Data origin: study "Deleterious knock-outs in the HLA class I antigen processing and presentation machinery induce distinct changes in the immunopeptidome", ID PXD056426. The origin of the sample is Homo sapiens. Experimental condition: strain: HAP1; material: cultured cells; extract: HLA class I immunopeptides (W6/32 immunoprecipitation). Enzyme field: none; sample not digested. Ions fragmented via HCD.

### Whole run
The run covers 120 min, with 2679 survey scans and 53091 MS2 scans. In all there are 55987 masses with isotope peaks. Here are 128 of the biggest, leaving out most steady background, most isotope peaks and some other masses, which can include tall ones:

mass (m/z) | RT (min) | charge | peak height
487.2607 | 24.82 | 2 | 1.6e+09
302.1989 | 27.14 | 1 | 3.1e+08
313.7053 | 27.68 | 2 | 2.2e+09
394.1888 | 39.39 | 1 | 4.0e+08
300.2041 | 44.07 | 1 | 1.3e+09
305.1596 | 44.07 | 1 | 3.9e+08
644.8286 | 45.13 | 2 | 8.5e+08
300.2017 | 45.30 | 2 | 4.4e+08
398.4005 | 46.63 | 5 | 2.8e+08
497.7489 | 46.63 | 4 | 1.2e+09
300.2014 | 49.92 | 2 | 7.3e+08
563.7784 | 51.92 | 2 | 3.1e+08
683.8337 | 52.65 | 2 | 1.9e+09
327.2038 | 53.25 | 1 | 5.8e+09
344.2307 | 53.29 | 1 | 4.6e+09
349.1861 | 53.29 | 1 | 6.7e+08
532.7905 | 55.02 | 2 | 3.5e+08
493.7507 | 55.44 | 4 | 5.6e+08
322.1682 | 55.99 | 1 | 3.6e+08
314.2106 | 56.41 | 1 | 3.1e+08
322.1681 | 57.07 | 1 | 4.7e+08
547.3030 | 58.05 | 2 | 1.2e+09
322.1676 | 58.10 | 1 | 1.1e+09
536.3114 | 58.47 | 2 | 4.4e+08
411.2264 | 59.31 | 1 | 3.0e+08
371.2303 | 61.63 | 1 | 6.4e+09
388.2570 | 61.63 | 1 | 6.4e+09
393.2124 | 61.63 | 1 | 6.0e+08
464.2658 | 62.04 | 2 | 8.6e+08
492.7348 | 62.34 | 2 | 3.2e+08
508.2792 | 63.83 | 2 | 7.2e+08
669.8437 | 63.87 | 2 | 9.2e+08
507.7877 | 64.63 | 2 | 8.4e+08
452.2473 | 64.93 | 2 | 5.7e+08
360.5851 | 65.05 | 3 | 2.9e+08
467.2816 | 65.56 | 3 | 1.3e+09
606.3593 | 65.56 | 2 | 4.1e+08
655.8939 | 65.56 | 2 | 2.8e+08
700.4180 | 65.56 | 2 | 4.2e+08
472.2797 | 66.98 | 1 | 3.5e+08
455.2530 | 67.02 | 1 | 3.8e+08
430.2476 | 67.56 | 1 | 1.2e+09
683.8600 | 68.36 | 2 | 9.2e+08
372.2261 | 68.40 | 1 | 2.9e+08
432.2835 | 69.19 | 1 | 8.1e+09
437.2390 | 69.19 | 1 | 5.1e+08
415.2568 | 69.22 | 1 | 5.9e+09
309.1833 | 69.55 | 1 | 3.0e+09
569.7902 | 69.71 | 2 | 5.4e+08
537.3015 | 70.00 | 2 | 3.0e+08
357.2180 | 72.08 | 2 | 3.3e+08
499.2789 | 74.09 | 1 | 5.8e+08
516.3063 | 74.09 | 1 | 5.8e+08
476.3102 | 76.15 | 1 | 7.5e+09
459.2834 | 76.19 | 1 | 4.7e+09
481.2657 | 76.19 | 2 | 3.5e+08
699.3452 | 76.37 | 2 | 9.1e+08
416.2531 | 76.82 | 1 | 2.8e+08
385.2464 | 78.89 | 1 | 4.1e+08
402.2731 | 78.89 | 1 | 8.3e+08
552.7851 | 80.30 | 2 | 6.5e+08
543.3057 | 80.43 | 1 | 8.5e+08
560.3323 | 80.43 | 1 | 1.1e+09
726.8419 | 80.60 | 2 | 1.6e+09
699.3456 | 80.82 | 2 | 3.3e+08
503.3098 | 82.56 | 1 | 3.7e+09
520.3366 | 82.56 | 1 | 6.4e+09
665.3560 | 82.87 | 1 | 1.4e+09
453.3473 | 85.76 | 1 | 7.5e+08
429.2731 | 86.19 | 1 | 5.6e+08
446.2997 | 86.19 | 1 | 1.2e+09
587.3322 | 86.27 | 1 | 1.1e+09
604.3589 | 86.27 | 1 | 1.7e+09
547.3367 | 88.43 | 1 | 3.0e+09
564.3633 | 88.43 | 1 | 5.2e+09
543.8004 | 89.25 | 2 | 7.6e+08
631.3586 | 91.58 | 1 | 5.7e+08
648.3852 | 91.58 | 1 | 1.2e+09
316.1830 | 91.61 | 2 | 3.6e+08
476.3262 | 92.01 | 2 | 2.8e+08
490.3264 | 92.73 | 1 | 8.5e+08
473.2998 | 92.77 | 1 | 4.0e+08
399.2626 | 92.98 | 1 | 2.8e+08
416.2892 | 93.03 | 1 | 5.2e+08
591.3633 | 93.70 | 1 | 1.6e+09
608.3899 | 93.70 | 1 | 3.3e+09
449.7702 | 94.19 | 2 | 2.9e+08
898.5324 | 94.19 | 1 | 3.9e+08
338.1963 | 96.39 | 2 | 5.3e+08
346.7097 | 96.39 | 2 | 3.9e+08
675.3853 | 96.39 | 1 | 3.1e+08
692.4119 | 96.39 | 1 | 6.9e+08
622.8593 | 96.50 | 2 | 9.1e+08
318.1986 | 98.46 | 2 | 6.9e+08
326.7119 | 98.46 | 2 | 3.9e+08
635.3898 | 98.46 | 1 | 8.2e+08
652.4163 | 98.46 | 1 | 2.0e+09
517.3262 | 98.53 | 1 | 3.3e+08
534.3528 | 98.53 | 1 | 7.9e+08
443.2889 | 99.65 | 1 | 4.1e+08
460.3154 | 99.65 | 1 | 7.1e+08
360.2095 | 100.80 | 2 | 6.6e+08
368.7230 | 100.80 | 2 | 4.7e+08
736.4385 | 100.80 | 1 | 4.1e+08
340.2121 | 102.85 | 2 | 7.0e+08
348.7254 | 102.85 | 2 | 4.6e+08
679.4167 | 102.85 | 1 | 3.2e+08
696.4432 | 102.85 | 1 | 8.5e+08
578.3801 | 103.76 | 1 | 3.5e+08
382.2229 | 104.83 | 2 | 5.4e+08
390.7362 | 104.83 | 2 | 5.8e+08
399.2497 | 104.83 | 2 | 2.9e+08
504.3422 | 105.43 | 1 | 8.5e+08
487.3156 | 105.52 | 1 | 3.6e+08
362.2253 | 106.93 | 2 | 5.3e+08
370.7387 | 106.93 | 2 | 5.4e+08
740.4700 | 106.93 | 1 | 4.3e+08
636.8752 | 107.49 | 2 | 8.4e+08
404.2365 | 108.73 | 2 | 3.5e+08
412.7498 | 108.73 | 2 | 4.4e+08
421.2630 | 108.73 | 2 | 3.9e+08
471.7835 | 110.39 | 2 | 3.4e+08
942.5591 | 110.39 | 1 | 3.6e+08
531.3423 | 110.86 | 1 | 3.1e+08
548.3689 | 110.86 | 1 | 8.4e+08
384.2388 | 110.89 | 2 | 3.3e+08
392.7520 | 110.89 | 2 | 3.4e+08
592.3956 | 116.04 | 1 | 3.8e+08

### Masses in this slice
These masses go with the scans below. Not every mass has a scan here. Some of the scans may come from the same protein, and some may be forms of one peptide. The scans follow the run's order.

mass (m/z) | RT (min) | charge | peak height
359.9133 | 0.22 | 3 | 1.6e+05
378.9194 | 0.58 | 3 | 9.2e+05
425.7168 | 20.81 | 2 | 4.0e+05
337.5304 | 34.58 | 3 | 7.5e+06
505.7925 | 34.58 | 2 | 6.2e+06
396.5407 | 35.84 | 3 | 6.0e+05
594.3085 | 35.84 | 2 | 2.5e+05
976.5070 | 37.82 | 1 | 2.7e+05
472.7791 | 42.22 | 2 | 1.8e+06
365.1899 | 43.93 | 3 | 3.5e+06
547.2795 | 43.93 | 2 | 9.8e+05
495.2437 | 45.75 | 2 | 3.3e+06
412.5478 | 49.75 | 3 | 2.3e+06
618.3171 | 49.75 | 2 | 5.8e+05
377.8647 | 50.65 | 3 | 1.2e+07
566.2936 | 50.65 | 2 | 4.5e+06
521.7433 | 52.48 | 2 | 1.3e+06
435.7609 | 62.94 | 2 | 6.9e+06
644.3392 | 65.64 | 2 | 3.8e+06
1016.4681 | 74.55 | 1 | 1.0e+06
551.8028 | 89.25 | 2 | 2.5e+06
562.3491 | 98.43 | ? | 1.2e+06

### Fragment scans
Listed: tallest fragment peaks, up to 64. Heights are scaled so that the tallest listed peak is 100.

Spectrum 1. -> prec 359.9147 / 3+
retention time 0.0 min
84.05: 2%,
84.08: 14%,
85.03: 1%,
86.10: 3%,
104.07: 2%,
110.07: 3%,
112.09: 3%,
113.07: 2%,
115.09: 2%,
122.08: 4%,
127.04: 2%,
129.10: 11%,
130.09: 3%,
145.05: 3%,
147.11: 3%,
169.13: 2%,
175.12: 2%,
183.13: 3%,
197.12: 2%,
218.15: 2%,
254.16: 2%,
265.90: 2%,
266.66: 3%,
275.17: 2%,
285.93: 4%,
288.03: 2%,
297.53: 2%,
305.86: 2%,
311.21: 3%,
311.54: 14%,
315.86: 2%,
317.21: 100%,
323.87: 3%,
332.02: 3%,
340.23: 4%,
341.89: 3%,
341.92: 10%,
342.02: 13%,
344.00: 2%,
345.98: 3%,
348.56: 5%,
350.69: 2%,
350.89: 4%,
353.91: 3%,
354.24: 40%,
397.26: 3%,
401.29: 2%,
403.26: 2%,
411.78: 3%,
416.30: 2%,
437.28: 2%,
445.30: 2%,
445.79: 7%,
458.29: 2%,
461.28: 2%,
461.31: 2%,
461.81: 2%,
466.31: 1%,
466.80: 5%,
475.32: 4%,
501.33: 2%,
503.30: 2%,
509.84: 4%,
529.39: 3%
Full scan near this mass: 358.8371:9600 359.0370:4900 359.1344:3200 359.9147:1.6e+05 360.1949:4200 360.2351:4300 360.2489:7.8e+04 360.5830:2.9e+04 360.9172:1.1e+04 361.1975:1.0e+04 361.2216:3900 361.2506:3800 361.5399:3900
Fragment assignments: imm K-NH3 = 84.08, imm L/I = 86.10, imm H = 110.07, imm R-NH3 = 112.09, y1-H2O = 129.10, y1-NH3 = 130.09, y1 = 147.11, b3++ = 197.12, b4-NH3++ = 266.66, b4++ = 275.17, precursor-H2O+++ = 353.91, precursor-NH3+++ = 354.24, y6-NH3++ = 403.26, y6++ = 411.78, y3 = 416.30, y7++ = 461.31, y7++ isotope = 461.81, b7++ = 466.31, y4 = 529.39
Suggested sequence: RVHRLLRK (fairly high, 90%)
Source protein: Histone H2A type 1-D (H2AC7, P20671) (or a close relative)

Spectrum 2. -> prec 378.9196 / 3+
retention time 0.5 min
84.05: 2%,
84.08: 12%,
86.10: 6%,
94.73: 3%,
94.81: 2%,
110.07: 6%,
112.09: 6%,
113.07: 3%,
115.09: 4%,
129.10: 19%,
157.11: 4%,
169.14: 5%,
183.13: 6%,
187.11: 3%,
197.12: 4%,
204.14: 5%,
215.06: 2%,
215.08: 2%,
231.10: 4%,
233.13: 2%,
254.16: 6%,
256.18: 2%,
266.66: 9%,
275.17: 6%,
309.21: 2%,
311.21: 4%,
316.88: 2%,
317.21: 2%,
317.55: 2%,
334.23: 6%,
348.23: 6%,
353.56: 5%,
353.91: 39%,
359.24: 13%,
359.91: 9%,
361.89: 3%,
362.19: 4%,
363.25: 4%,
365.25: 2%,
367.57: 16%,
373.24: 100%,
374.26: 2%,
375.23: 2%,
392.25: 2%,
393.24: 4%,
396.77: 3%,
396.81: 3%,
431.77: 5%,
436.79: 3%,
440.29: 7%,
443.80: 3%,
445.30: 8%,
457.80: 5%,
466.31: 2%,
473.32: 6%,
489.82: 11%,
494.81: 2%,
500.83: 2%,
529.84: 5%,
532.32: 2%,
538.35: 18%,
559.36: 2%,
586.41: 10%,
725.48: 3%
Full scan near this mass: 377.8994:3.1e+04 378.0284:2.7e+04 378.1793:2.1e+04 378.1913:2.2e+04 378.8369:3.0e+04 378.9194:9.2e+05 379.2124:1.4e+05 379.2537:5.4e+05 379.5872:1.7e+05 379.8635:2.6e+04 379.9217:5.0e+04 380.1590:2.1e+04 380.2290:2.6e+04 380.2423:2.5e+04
Against scan 1, this peptide measures about 57.01 Da heavier. Recurring here: that scan's b3++, b4++ and b7++. Shifted by that mass, divided by the ion's charge: scan 1's y3 to 473.32 (y4 here), y4 to 586.41 (y5 here), y6++ to 440.29 (y7++ here), y7++ to 489.82 (y8++ here).
Fragment assignments: imm K-NH3 = 84.08, imm L/I = 86.10, imm H = 110.07, imm R-NH3 = 112.09, y2-NH3 = 187.11, b3++ = 197.12, y2 = 204.14, b2 = 256.18, b4-NH3++ = 266.66, b4++ = 275.17, y6-NH3++ = 363.25, a3 = 365.25, precursor-NH3+++ = 373.24, b3 = 393.24, y7-NH3++ = 431.77, y7++ = 440.29, b7-NH3++ = 457.80, b7++ = 466.31, y4 = 473.32, y8++ = 489.82, b4-NH3 = 532.32, y5 = 586.41, y6-NH3 = 725.48
Suggested sequence: RVHRLLRKG (high, 99%)
Source protein: Histone H2A type 1-D (H2AC7, P20671) (or a close relative)

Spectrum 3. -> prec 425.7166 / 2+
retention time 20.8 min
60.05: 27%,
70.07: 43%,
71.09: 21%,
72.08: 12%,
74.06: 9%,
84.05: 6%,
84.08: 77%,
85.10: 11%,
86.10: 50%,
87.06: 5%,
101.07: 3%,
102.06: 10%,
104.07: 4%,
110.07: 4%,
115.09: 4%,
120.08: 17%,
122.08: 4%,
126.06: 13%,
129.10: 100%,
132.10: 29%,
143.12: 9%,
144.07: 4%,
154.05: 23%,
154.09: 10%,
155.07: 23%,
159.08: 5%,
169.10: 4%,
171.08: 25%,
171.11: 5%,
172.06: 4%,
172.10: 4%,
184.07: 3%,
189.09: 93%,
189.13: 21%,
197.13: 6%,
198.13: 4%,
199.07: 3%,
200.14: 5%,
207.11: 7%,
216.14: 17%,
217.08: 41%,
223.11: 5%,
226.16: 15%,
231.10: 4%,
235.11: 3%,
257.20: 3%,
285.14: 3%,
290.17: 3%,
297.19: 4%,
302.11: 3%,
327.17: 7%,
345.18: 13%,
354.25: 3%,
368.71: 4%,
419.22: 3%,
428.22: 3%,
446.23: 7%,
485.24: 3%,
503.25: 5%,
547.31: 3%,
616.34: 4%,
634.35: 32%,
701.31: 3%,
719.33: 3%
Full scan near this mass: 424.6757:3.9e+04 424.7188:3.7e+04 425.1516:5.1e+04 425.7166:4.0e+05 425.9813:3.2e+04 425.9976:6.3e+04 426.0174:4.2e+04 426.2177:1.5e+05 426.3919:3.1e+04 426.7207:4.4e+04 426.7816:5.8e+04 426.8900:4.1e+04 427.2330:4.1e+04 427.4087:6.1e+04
Fragment assignments: a1 = 60.05, imm T = 74.06, imm E-H2O = 84.05, imm K-NH3 = 84.08, imm L/I = 86.10, imm E = 102.06, y1 = 132.10, y2-H2O = 171.11, a2 = 189.09, y2 = 189.13, b2-H2O = 199.07, b2 = 217.08, y3 = 290.17, internal-ESK-H2O = 327.17, internal-ESK = 345.18, y4 = 419.22, internal-SKET = 446.23, y5 = 547.31, y6-H2O = 616.34, y6 = 634.35, b7-H2O = 701.31, b7 = 719.33
Suggested sequence: SESKETGL (high, 99%)
Source protein: Coatomer subunit gamma-1 (COPG1, Q9Y678)

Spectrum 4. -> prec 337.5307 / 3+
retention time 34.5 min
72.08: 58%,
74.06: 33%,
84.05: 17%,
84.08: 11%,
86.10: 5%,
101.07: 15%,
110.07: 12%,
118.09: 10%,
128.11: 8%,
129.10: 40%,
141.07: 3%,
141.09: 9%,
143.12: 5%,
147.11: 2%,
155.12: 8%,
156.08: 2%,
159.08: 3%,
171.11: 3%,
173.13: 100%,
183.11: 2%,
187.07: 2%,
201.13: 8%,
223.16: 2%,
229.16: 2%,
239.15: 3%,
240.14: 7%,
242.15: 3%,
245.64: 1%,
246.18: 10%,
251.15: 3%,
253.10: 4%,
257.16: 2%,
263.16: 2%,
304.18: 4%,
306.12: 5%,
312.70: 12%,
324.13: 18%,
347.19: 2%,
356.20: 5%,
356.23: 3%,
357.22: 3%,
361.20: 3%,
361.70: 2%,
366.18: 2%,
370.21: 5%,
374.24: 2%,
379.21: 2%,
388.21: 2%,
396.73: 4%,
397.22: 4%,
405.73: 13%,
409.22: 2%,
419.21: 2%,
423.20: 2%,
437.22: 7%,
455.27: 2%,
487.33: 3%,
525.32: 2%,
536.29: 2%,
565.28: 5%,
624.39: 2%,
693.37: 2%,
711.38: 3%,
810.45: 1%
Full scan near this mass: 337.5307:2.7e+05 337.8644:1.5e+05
Fragment assignments: imm V = 72.08, a1 = 74.06, imm Q-NH3 = 84.05, imm K-NH3 = 84.08, imm L/I = 86.10, imm Q = 101.07, imm H = 110.07, y1 = 118.09, internal-VA-CO = 143.12, internal-AD-CO = 159.08, internal-VA = 171.11, a2 = 173.13, b2-H2O = 183.11, internal-AD = 187.07, b2 = 201.13, internal-HI-CO = 223.16, y2-NH3 = 229.16, internal-IQ = 242.15, y2 = 246.18, internal-HI = 251.15, internal-DH = 253.10, internal-QK = 257.16, y5-NH3++ = 304.18, y5++ = 312.70, internal-ADH = 324.13, y3-H2O = 356.23, y3-NH3 = 357.22, y6-H2O++ = 361.20, y6-NH3++ = 361.70, internal-DHI = 366.18, y6++ = 370.21, y3 = 374.24, internal-HIQ = 379.21, y7-H2O++ = 396.73, y7-NH3++ = 397.22, y7++ = 405.73, internal-VADH = 423.20, internal-ADHI = 437.22, y8++ = 455.27, y4 = 487.33, y5 = 624.39, y7 = 810.45
Suggested sequence: TVADHIQKV (fairly high, 90%)
Source protein: Coatomer subunit gamma-1 (COPG1, Q9Y678)

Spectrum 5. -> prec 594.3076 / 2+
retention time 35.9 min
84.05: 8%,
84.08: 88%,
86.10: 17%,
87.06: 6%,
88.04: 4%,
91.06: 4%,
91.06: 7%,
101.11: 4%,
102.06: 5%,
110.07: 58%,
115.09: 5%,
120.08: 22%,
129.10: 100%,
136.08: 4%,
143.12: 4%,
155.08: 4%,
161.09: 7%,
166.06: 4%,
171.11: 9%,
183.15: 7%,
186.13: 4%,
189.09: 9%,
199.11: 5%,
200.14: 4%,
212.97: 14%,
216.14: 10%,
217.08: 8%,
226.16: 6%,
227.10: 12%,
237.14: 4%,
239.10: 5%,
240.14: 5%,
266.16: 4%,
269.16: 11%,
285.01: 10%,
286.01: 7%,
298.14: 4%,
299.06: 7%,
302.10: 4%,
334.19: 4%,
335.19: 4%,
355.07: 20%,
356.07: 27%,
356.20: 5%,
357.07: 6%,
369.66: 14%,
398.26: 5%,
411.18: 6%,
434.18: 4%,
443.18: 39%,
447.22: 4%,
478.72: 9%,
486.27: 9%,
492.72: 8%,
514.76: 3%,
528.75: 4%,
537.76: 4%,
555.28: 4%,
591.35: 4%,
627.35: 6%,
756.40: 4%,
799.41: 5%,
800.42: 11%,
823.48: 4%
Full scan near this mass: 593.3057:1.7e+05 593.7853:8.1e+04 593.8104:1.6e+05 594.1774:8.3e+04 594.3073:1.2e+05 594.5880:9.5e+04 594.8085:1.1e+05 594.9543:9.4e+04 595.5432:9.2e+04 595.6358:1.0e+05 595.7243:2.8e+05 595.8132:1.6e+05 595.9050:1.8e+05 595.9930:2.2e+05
Relative to scan 3, the neutral mass is about 337.18 Da heavier. The peaks in common include scan 3's b2. Moved by the same mass: that scan's y3 to 627.35 (y6 here), y4 to 756.40 (y7 here).
Fragment assignments: imm E-H2O = 84.05, imm K-NH3 = 84.08, imm L/I = 86.10, imm K = 101.11, imm E = 102.06, imm H = 110.07, a2 = 189.09, b2 = 217.08, y2 = 269.16, y3 = 356.20, y9++ = 486.27, y6 = 627.35, y7 = 756.40
Suggested sequence: SESKETGLSHL (high, 99%)
Source protein: Coatomer subunit gamma-1 (COPG1, Q9Y678)

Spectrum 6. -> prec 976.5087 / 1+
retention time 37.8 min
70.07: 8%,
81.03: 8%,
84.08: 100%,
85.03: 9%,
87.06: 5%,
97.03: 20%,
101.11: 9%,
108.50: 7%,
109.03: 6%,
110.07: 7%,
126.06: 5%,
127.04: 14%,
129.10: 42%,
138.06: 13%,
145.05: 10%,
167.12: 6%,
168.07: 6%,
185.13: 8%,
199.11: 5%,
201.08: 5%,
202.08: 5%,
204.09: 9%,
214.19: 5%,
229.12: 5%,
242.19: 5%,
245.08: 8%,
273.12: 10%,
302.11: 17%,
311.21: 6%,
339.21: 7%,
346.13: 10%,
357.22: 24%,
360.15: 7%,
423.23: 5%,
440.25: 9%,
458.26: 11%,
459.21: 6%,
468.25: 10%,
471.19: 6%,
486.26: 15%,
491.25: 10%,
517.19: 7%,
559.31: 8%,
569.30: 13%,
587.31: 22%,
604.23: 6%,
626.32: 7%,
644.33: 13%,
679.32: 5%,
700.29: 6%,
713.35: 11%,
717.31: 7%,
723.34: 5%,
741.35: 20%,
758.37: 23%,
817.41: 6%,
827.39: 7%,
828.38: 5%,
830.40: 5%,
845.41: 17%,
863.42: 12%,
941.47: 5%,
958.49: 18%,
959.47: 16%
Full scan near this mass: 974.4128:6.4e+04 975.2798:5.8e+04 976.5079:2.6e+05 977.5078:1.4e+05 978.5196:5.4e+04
Fragment assignments: imm K-NH3 = 84.08, imm N = 87.06, a1 = 101.11, a2 = 214.19, b2 = 242.19, internal-TGN = 273.12, internal-DET = 346.13, b3 = 357.22, internal-TGNS = 360.15, a4 = 458.26, internal-LDET = 459.21, b4-H2O = 468.25, b4 = 486.26, y5 = 491.25, a5 = 559.31, b5-H2O = 569.30, b5 = 587.31, b6-H2O = 626.32, b6 = 644.33, y7-H2O = 717.31, b7-NH3 = 741.35, b7 = 758.37, a8 = 817.41, b8-H2O = 827.39, b8-NH3 = 828.38, y8-H2O = 830.40, b8 = 845.41, precursor-H2O = 958.49, precursor-NH3 = 959.47
Suggested sequence: KLDETGNSL (high, 99%)
Source protein: DNA topoisomerase 2-alpha (TOP2A, P11388)

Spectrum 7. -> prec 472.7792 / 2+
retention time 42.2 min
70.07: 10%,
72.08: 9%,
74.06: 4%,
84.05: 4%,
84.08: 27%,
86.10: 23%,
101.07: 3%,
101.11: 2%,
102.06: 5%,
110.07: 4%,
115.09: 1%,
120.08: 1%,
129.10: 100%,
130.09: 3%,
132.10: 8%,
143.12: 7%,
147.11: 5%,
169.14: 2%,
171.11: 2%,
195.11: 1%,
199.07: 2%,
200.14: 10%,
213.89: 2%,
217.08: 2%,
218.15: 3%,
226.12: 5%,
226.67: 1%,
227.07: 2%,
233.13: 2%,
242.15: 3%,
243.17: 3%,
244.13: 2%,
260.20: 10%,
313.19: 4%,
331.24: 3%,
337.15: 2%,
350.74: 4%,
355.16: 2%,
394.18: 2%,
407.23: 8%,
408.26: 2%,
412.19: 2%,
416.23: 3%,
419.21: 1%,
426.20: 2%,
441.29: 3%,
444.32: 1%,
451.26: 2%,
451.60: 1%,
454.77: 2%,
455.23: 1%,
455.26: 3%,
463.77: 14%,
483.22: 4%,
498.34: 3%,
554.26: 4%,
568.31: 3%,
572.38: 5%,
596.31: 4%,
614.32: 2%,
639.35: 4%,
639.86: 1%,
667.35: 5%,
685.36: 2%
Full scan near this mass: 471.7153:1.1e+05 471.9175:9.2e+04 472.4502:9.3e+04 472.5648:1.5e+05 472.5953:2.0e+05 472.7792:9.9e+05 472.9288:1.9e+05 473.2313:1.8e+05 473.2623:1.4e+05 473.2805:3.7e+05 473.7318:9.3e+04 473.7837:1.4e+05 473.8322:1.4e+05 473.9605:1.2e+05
Fragment assignments: imm E-H2O = 84.05, imm K-NH3 = 84.08, imm L/I = 86.10, imm K = 101.11, a1 = 102.06, y1 = 132.10, a2 = 217.08, b2-H2O = 227.07, internal-GAL = 242.15, y2-NH3 = 243.17, y2 = 260.20, internal-GALA = 313.19, y3 = 331.24, y7++ = 350.74, b3-H2O = 355.16, b8++ = 407.23, y8++ = 408.26, b4-H2O = 412.19, y4 = 444.32, precursor-H2O++ = 463.77, b5-H2O = 483.22, y6 = 572.38, b6-H2O = 596.31, b6 = 614.32, b7-H2O = 667.35, b7 = 685.36
Suggested sequence: EDKGALAKL (high, 99%)
Source protein: Large ribosomal subunit protein eL8 (RPL7A, P62424)

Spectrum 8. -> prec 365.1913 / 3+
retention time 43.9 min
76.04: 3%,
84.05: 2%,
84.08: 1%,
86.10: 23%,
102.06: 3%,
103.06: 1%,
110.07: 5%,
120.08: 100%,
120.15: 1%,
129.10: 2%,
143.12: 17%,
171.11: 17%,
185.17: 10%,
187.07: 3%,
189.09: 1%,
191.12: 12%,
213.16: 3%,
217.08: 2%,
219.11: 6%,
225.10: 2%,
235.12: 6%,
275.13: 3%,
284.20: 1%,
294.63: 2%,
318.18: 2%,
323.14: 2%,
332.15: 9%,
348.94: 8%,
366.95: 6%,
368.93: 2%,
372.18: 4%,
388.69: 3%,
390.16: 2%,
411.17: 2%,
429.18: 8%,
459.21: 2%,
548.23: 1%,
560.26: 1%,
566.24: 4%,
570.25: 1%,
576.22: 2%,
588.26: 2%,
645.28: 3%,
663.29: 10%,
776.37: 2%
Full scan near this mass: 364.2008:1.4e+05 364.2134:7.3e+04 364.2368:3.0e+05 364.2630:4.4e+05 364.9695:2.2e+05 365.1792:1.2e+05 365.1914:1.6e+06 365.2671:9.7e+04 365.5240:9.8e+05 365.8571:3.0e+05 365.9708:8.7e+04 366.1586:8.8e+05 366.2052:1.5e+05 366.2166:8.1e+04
Fragment assignments: y1 = 76.04, imm E-H2O = 84.05, imm L/I = 86.10, imm E = 102.06, imm H = 110.07, imm F = 120.08, internal-AV-CO = 143.12, internal-AV = 171.11, internal-VL-CO = 185.17, y2-H2O = 187.07, internal-SE-CO = 189.09, a2 = 191.12, internal-VL = 213.16, internal-SE = 217.08, b2 = 219.11, internal-HS = 225.10, internal-PH = 235.12, internal-HH = 275.13, internal-AVL = 284.20, b3 = 318.18, y6-H2O++ = 323.14, y6++ = 332.15, internal-PHH = 372.18, y7++ = 388.69, y4-H2O = 411.17, y4 = 429.18, internal-PHHS = 459.21, y5-H2O = 548.23, y5 = 566.24, internal-PHHSE = 588.26, y6-H2O = 645.28, y6 = 663.29, y7 = 776.37
Suggested sequence: FAVLPHHSEG (high, 99%)
Source protein: Extracellular matrix organizing protein FRAS1 (FRAS1, Q86XX4)

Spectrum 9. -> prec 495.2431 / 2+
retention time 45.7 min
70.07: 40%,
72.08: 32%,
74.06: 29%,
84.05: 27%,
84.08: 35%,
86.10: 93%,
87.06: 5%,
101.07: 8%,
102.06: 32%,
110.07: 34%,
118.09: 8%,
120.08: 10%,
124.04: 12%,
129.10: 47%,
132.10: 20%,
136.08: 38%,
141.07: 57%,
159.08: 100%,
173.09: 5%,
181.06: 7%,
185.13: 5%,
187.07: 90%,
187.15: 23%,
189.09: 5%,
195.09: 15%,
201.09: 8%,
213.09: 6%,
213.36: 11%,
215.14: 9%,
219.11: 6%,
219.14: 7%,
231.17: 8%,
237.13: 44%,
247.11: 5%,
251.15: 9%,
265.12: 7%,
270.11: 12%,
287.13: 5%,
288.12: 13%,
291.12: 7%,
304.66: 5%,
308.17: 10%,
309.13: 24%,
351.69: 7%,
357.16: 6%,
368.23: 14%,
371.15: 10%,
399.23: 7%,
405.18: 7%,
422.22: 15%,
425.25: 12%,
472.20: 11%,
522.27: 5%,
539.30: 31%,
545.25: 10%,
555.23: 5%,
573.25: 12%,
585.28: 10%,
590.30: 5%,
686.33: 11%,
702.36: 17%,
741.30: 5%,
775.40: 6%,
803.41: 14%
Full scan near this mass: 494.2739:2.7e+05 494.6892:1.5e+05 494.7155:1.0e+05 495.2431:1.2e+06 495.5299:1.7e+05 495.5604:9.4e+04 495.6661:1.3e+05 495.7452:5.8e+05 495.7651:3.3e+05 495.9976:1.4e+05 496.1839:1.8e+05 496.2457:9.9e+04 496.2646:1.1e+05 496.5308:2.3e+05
Fragment assignments: imm V = 72.08, imm T = 74.06, imm E-H2O = 84.05, imm L/I = 86.10, imm N = 87.06, imm E = 102.06, imm H = 110.07, y1 = 118.09, imm Y = 136.08, a2 = 159.08, b2 = 187.07, internal-GH = 195.09, y2 = 231.17, internal-TY-CO = 237.13, internal-TY-H2O = 247.11, internal-HL = 251.15, internal-TY = 265.12, b3-H2O = 270.11, b3 = 288.12, internal-GHL = 308.17, internal-NGH = 309.13, y6++ = 351.69, y3 = 368.23, b7-H2O++ = 371.15, internal-NGHL = 422.22, y4 = 425.25, internal-YNGH = 472.20, y5-NH3 = 522.27, y5 = 539.30, y6 = 702.36, b7-H2O = 741.30, y7 = 803.41
Suggested sequence: GETYNGHLV (high, 99%)
Source protein: U6 snRNA-associated Sm-like protein LSm4 (LSM4, Q9Y4Z0)

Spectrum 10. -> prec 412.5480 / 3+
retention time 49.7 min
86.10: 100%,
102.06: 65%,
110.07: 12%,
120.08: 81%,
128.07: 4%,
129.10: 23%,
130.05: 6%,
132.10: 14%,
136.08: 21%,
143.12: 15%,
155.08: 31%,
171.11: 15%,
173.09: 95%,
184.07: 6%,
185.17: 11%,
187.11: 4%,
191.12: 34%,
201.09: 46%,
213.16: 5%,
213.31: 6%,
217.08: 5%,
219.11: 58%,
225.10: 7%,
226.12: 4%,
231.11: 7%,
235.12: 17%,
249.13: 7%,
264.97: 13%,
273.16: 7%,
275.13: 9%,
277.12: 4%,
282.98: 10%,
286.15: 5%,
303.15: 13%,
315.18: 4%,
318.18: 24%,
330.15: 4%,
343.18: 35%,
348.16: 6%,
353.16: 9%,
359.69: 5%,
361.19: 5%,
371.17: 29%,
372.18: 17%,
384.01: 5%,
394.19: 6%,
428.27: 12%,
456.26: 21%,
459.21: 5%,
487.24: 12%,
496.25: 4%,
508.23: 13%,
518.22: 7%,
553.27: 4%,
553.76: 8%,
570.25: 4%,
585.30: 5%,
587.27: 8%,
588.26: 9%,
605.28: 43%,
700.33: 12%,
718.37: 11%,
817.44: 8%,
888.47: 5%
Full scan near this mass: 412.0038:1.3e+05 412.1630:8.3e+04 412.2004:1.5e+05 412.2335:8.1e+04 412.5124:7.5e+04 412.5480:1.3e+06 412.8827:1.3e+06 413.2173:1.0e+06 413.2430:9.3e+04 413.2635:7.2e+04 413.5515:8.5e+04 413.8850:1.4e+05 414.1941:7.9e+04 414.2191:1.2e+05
Fragment assignments: imm L/I = 86.10, imm E = 102.06, imm H = 110.07, imm F = 120.08, internal-AV-CO = 143.12, internal-AV = 171.11, a2 = 173.09, internal-VL-CO = 185.17, internal-FA-CO = 191.12, b2 = 201.09, internal-VL = 213.16, internal-FA = 219.11, internal-HS = 225.10, internal-PH = 235.12, internal-EF-CO = 249.13, internal-HH = 275.13, internal-EF = 277.12, y5++ = 303.15, internal-FAV = 318.18, b3-H2O = 330.15, b3 = 348.16, y3-H2O = 353.16, y6++ = 359.69, y3 = 371.17, internal-PHH = 372.18, internal-PHHS = 459.21, y4 = 508.23, y5-H2O = 587.27, y5 = 605.28, y6 = 718.37, y7 = 817.44, y8 = 888.47
Suggested sequence: AEFAVLPHHSE-[-0.9840] (high, 99%)
Source protein: Extracellular matrix organizing protein FRAS1 (FRAS1, Q86XX4)

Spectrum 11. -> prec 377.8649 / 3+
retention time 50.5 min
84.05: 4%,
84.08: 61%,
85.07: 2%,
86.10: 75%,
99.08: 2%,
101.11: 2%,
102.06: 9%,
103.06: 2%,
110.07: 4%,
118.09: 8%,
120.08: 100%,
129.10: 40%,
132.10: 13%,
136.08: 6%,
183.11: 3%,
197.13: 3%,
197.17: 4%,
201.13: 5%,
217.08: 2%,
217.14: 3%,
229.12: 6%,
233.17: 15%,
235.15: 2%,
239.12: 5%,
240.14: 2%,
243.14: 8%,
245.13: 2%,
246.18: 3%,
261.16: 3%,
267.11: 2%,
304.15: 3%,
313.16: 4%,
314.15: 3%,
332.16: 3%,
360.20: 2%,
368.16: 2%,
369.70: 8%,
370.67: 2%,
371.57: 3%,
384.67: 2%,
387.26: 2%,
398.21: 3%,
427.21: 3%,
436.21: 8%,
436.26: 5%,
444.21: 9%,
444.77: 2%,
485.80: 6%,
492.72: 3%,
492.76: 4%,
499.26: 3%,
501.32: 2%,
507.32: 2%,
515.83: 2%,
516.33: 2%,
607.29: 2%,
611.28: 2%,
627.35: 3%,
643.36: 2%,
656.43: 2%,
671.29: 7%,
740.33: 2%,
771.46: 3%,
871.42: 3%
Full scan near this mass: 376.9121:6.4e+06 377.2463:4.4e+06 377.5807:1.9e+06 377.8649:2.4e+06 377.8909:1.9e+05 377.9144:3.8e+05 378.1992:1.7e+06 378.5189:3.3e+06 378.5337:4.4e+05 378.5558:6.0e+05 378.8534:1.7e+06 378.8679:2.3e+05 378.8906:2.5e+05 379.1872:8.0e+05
Fragment assignments: imm E-H2O = 84.05, imm K-NH3 = 84.08, imm L/I = 86.10, imm K = 101.11, imm E = 102.06, imm H = 110.07, imm F = 120.08, y1 = 132.10, internal-LD-CO = 201.13, internal-LD = 229.12, a2 = 233.17, internal-TH = 239.12, y2-H2O = 243.14, b2 = 261.16, internal-HE = 267.11, internal-THE = 368.16, y6-H2O++ = 369.70, y3 = 398.21, y8++ = 492.76, y4 = 499.26, y5 = 627.35
Suggested sequence: FLDEKTHEL (high, 99%)
Source protein: Pseudouridylate synthase PUS7L (PUS7L, Q9H0K6)

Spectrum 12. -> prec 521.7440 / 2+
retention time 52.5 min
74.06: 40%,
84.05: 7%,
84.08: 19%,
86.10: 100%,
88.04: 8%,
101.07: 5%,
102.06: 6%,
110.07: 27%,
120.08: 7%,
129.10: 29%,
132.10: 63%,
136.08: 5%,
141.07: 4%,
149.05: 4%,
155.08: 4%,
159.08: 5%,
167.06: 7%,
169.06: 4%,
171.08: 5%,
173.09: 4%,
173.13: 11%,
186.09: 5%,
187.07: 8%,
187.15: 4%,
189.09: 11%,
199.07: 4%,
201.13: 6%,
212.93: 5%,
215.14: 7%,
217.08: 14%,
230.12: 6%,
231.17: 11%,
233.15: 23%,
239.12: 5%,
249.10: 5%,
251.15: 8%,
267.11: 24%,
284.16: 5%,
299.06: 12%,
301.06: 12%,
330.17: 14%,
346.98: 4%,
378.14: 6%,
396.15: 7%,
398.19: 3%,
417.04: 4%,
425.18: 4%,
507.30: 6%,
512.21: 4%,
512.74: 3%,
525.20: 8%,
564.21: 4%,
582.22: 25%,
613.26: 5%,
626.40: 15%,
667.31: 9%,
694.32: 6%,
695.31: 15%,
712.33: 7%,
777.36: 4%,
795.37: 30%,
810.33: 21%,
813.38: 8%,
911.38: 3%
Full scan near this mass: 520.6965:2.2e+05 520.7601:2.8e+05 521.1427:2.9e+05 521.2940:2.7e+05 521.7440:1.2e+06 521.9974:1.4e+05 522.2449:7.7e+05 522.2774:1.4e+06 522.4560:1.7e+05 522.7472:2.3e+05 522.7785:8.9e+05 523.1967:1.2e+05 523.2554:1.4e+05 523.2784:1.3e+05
Fragment assignments: imm T = 74.06, imm E-H2O = 84.05, imm L/I = 86.10, imm D = 88.04, imm E = 102.06, imm H = 110.07, y1 = 132.10, internal-EG-CO = 159.08, internal-EG-H2O = 169.06, internal-EG = 187.07, internal-DT-CO = 189.09, internal-DT-H2O = 199.07, y2-H2O = 215.14, internal-DT = 217.08, y2 = 233.15, a2 = 239.12, b2-H2O = 249.10, b2 = 267.11, y3-H2O = 330.17, b3-H2O = 378.14, b3 = 396.15, precursor-H2O++ = 512.74, b4 = 525.20, b5-H2O = 564.21, b5 = 582.22, a6 = 667.31, b6 = 695.31, b7 = 810.33, b8 = 911.38
Suggested sequence: HEEEGIDTL (high, 99%)
Source protein: CCR4-NOT transcription complex subunit 8 (CNOT8, Q9UFF9)

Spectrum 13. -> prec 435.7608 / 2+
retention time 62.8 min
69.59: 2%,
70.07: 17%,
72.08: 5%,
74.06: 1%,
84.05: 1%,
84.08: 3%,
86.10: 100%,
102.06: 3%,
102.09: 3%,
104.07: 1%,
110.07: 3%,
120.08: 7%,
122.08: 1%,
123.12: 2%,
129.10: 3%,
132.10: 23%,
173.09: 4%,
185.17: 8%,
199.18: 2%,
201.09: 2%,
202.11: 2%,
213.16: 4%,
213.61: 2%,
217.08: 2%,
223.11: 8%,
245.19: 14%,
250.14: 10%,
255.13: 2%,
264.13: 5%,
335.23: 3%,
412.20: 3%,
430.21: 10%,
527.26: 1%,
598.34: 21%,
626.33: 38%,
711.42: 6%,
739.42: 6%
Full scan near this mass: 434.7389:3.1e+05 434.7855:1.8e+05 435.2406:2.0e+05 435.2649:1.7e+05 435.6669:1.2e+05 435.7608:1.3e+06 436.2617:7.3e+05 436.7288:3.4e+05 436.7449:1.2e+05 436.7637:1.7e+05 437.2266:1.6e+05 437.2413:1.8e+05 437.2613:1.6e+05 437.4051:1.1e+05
Fragment assignments: imm P = 70.07, imm V = 72.08, imm E-H2O = 84.05, imm L/I = 86.10, imm E = 102.06, y1 = 132.10, internal-VL-CO = 185.17, internal-VL = 213.16, y2 = 245.19, b5-H2O++ = 255.13, b5++ = 264.13, b4-H2O = 412.20, b4 = 430.21, b5 = 527.26, a6 = 598.34, b6 = 626.33, a7 = 711.42, b7 = 739.42
Suggested sequence: REGSPVLL (fairly high, 95%)
Source protein: Dolichyl-diphosphooligosaccharide--protein glycosyltransferase subunit STT3A (STT3A, P46977)

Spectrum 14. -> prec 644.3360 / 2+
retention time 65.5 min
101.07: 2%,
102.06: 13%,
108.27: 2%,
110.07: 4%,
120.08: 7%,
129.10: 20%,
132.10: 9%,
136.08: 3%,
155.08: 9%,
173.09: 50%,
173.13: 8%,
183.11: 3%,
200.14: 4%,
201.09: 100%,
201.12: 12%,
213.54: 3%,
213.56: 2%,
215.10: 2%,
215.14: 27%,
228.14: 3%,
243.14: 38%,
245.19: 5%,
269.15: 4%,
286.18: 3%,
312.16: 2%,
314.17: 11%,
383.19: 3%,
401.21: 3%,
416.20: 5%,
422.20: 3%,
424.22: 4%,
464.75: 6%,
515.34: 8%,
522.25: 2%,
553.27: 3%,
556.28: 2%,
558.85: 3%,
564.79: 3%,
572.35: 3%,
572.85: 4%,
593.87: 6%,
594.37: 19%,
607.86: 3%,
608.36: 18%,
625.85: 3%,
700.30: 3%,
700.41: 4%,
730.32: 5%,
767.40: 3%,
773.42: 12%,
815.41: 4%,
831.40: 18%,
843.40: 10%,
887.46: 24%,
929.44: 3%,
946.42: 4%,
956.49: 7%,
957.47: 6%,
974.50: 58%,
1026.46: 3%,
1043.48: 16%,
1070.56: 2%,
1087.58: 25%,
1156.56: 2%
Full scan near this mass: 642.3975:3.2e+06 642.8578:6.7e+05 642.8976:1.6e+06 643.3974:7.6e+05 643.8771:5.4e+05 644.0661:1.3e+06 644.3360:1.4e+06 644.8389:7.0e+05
Fragment assignments: imm E = 102.06, y1 = 132.10, a2 = 173.09, internal-LS-CO = 173.13, internal-LS-H2O = 183.11, internal-NL-CO = 200.14, b2 = 201.09, internal-LS = 201.12, internal-EL-CO = 215.14, internal-NL = 228.14, internal-EL = 243.14, y2 = 245.19, a3 = 286.18, b3 = 314.17, b4-H2O = 383.19, b4 = 401.21, y4 = 515.34, b9++ = 522.25, y6 = 773.42, y7 = 887.46, b8 = 929.44, y8-H2O = 956.49, y8-NH3 = 957.47, y8 = 974.50, b9-NH3 = 1026.46, b9 = 1043.48, y9-NH3 = 1070.56, y9 = 1087.58, b10 = 1156.56
Suggested sequence: AELSNEERNLL (high, 99%)
Source protein: 14-3-3 protein zeta/delta (YWHAZ, P63104) (or a close relative)

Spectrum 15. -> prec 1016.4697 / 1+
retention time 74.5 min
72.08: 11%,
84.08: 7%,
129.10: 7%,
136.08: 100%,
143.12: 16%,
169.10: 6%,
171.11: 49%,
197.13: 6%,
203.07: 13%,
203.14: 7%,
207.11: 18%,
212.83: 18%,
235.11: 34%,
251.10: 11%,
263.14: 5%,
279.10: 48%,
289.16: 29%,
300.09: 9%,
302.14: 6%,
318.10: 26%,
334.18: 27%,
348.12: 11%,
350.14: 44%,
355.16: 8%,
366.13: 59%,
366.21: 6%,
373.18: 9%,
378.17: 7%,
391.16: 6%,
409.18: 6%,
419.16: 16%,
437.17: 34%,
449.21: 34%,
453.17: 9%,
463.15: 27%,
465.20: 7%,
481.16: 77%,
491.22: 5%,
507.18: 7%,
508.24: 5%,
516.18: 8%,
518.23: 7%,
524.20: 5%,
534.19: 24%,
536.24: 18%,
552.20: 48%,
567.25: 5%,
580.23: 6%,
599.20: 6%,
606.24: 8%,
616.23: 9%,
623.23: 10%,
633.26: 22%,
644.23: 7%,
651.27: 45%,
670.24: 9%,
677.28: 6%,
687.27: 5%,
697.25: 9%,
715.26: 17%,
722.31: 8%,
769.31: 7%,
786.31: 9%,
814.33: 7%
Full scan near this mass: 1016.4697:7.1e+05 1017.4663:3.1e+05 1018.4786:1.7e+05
Fragment assignments: imm V = 72.08, imm Y = 136.08, a2 = 143.12, b2 = 171.11, y2 = 203.14, internal-DSD-H2O = 300.09, internal-DSD = 318.10, b3 = 334.18, internal-YDS-H2O = 348.12, internal-AYD = 350.14, internal-YDS = 366.13, y3 = 366.21, internal-AYDS = 437.17, b4 = 449.21, internal-YDSD = 481.16, a5 = 508.24, b5-H2O = 518.23, b5 = 536.24, b6-H2O = 633.26, b6 = 651.27, b7 = 814.33
Suggested sequence: VAYDSDYAL (high, 99%)
Source protein: Constitutive coactivator of PPAR-gamma-like protein 1 (FAM120A, Q9NZB2)

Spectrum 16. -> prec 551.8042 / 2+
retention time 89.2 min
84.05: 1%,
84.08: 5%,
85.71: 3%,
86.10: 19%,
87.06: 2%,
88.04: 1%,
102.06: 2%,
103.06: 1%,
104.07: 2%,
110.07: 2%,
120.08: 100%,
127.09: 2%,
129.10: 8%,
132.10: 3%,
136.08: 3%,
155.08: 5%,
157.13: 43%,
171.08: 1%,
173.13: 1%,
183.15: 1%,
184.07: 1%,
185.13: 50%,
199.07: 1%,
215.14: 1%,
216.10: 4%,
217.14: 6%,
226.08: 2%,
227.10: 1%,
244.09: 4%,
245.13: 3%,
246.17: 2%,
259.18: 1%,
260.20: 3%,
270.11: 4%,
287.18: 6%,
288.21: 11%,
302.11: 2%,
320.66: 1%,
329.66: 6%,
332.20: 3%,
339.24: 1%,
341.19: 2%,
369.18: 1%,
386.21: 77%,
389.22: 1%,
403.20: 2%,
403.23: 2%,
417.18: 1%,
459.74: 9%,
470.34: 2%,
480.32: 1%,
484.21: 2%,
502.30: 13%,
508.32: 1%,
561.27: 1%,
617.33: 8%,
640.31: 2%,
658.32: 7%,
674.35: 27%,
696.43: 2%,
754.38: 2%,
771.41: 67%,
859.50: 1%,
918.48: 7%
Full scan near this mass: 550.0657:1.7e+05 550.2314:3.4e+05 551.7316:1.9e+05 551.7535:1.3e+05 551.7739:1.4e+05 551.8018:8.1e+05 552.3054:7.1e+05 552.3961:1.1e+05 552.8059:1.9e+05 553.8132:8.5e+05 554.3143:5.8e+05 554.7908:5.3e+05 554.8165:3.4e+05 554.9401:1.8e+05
Fragment assignments: imm L/I = 86.10, imm D = 88.04, imm F = 120.08, internal-PG-CO = 127.09, y1 = 132.10, internal-PG = 155.08, a2 = 157.13, b2 = 185.13, internal-FP-CO = 217.14, internal-FP = 245.13, internal-PGD = 270.11, y2 = 288.21, b3 = 332.20, internal-PGDV = 369.18, y7++ = 386.21, y3 = 403.23, internal-FPGD = 417.18, y8++ = 459.74, internal-PGDVD = 484.21, y4 = 502.30, y5 = 617.33, internal-PGDVDR = 640.31, y6 = 674.35, y7-NH3 = 754.38, y7 = 771.41, y8 = 918.48
Suggested sequence: ALFPGDVDRL (high, 99%)
Source protein: Glycogen phosphorylase, brain form (PYGB, P11216)

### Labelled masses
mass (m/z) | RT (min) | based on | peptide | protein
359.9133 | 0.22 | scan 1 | RVHRLLRK | H2AC7 (or a close relative)
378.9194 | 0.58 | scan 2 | RVHRLLRKG | H2AC7 (or a close relative)
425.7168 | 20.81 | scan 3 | SESKETGL | COPG1
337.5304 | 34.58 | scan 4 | TVADHIQKV | COPG1
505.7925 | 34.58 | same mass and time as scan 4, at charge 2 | TVADHIQKV | COPG1
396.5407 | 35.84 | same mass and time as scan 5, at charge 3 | SESKETGLSHL | COPG1
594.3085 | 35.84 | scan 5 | SESKETGLSHL | COPG1
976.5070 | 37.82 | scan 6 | KLDETGNSL | TOP2A
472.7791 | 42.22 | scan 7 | EDKGALAKL | RPL7A
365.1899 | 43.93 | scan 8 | FAVLPHHSEG | FRAS1
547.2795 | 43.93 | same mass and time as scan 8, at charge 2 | FAVLPHHSEG | FRAS1
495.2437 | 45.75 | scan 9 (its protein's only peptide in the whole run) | GETYNGHLV | LSM4 (rests on one peptide)
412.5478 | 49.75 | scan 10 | AEFAVLPHHSE-[-0.9840] | FRAS1
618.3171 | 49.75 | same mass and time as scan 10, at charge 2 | AEFAVLPHHSE-[-0.9840] | FRAS1
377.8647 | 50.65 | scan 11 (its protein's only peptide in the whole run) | FLDEKTHEL | PUS7L (rests on one peptide)
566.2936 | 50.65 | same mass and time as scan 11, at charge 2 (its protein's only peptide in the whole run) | FLDEKTHEL | PUS7L (rests on one peptide)
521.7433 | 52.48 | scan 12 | HEEEGIDTL | CNOT8
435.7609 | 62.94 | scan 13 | REGSPVLL | STT3A
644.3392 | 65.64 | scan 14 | AELSNEERNLL | YWHAZ (or a close relative)
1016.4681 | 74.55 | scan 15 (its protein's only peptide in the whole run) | VAYDSDYAL | FAM120A (rests on one peptide)
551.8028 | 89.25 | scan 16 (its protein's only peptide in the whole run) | ALFPGDVDRL | PYGB (rests on one peptide)
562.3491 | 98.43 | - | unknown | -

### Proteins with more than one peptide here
- Scans 1 and 2: 2 peptides of Histone H2A type 1-D (H2AC7, P20671). These scans cover residues 30-38 of its 130 residues. Each could also come from a close relative.
- Scans 3, 4 and 5: 3 peptides of Coatomer subunit gamma-1 (COPG1, Q9Y678). These scans cover residues 429-439 and 759-767 of its 874 residues.
- Scans 8 and 10: 2 peptides of Extracellular matrix organizing protein FRAS1 (FRAS1, Q86XX4). These scans cover residues 15-26 of its 4008 residues.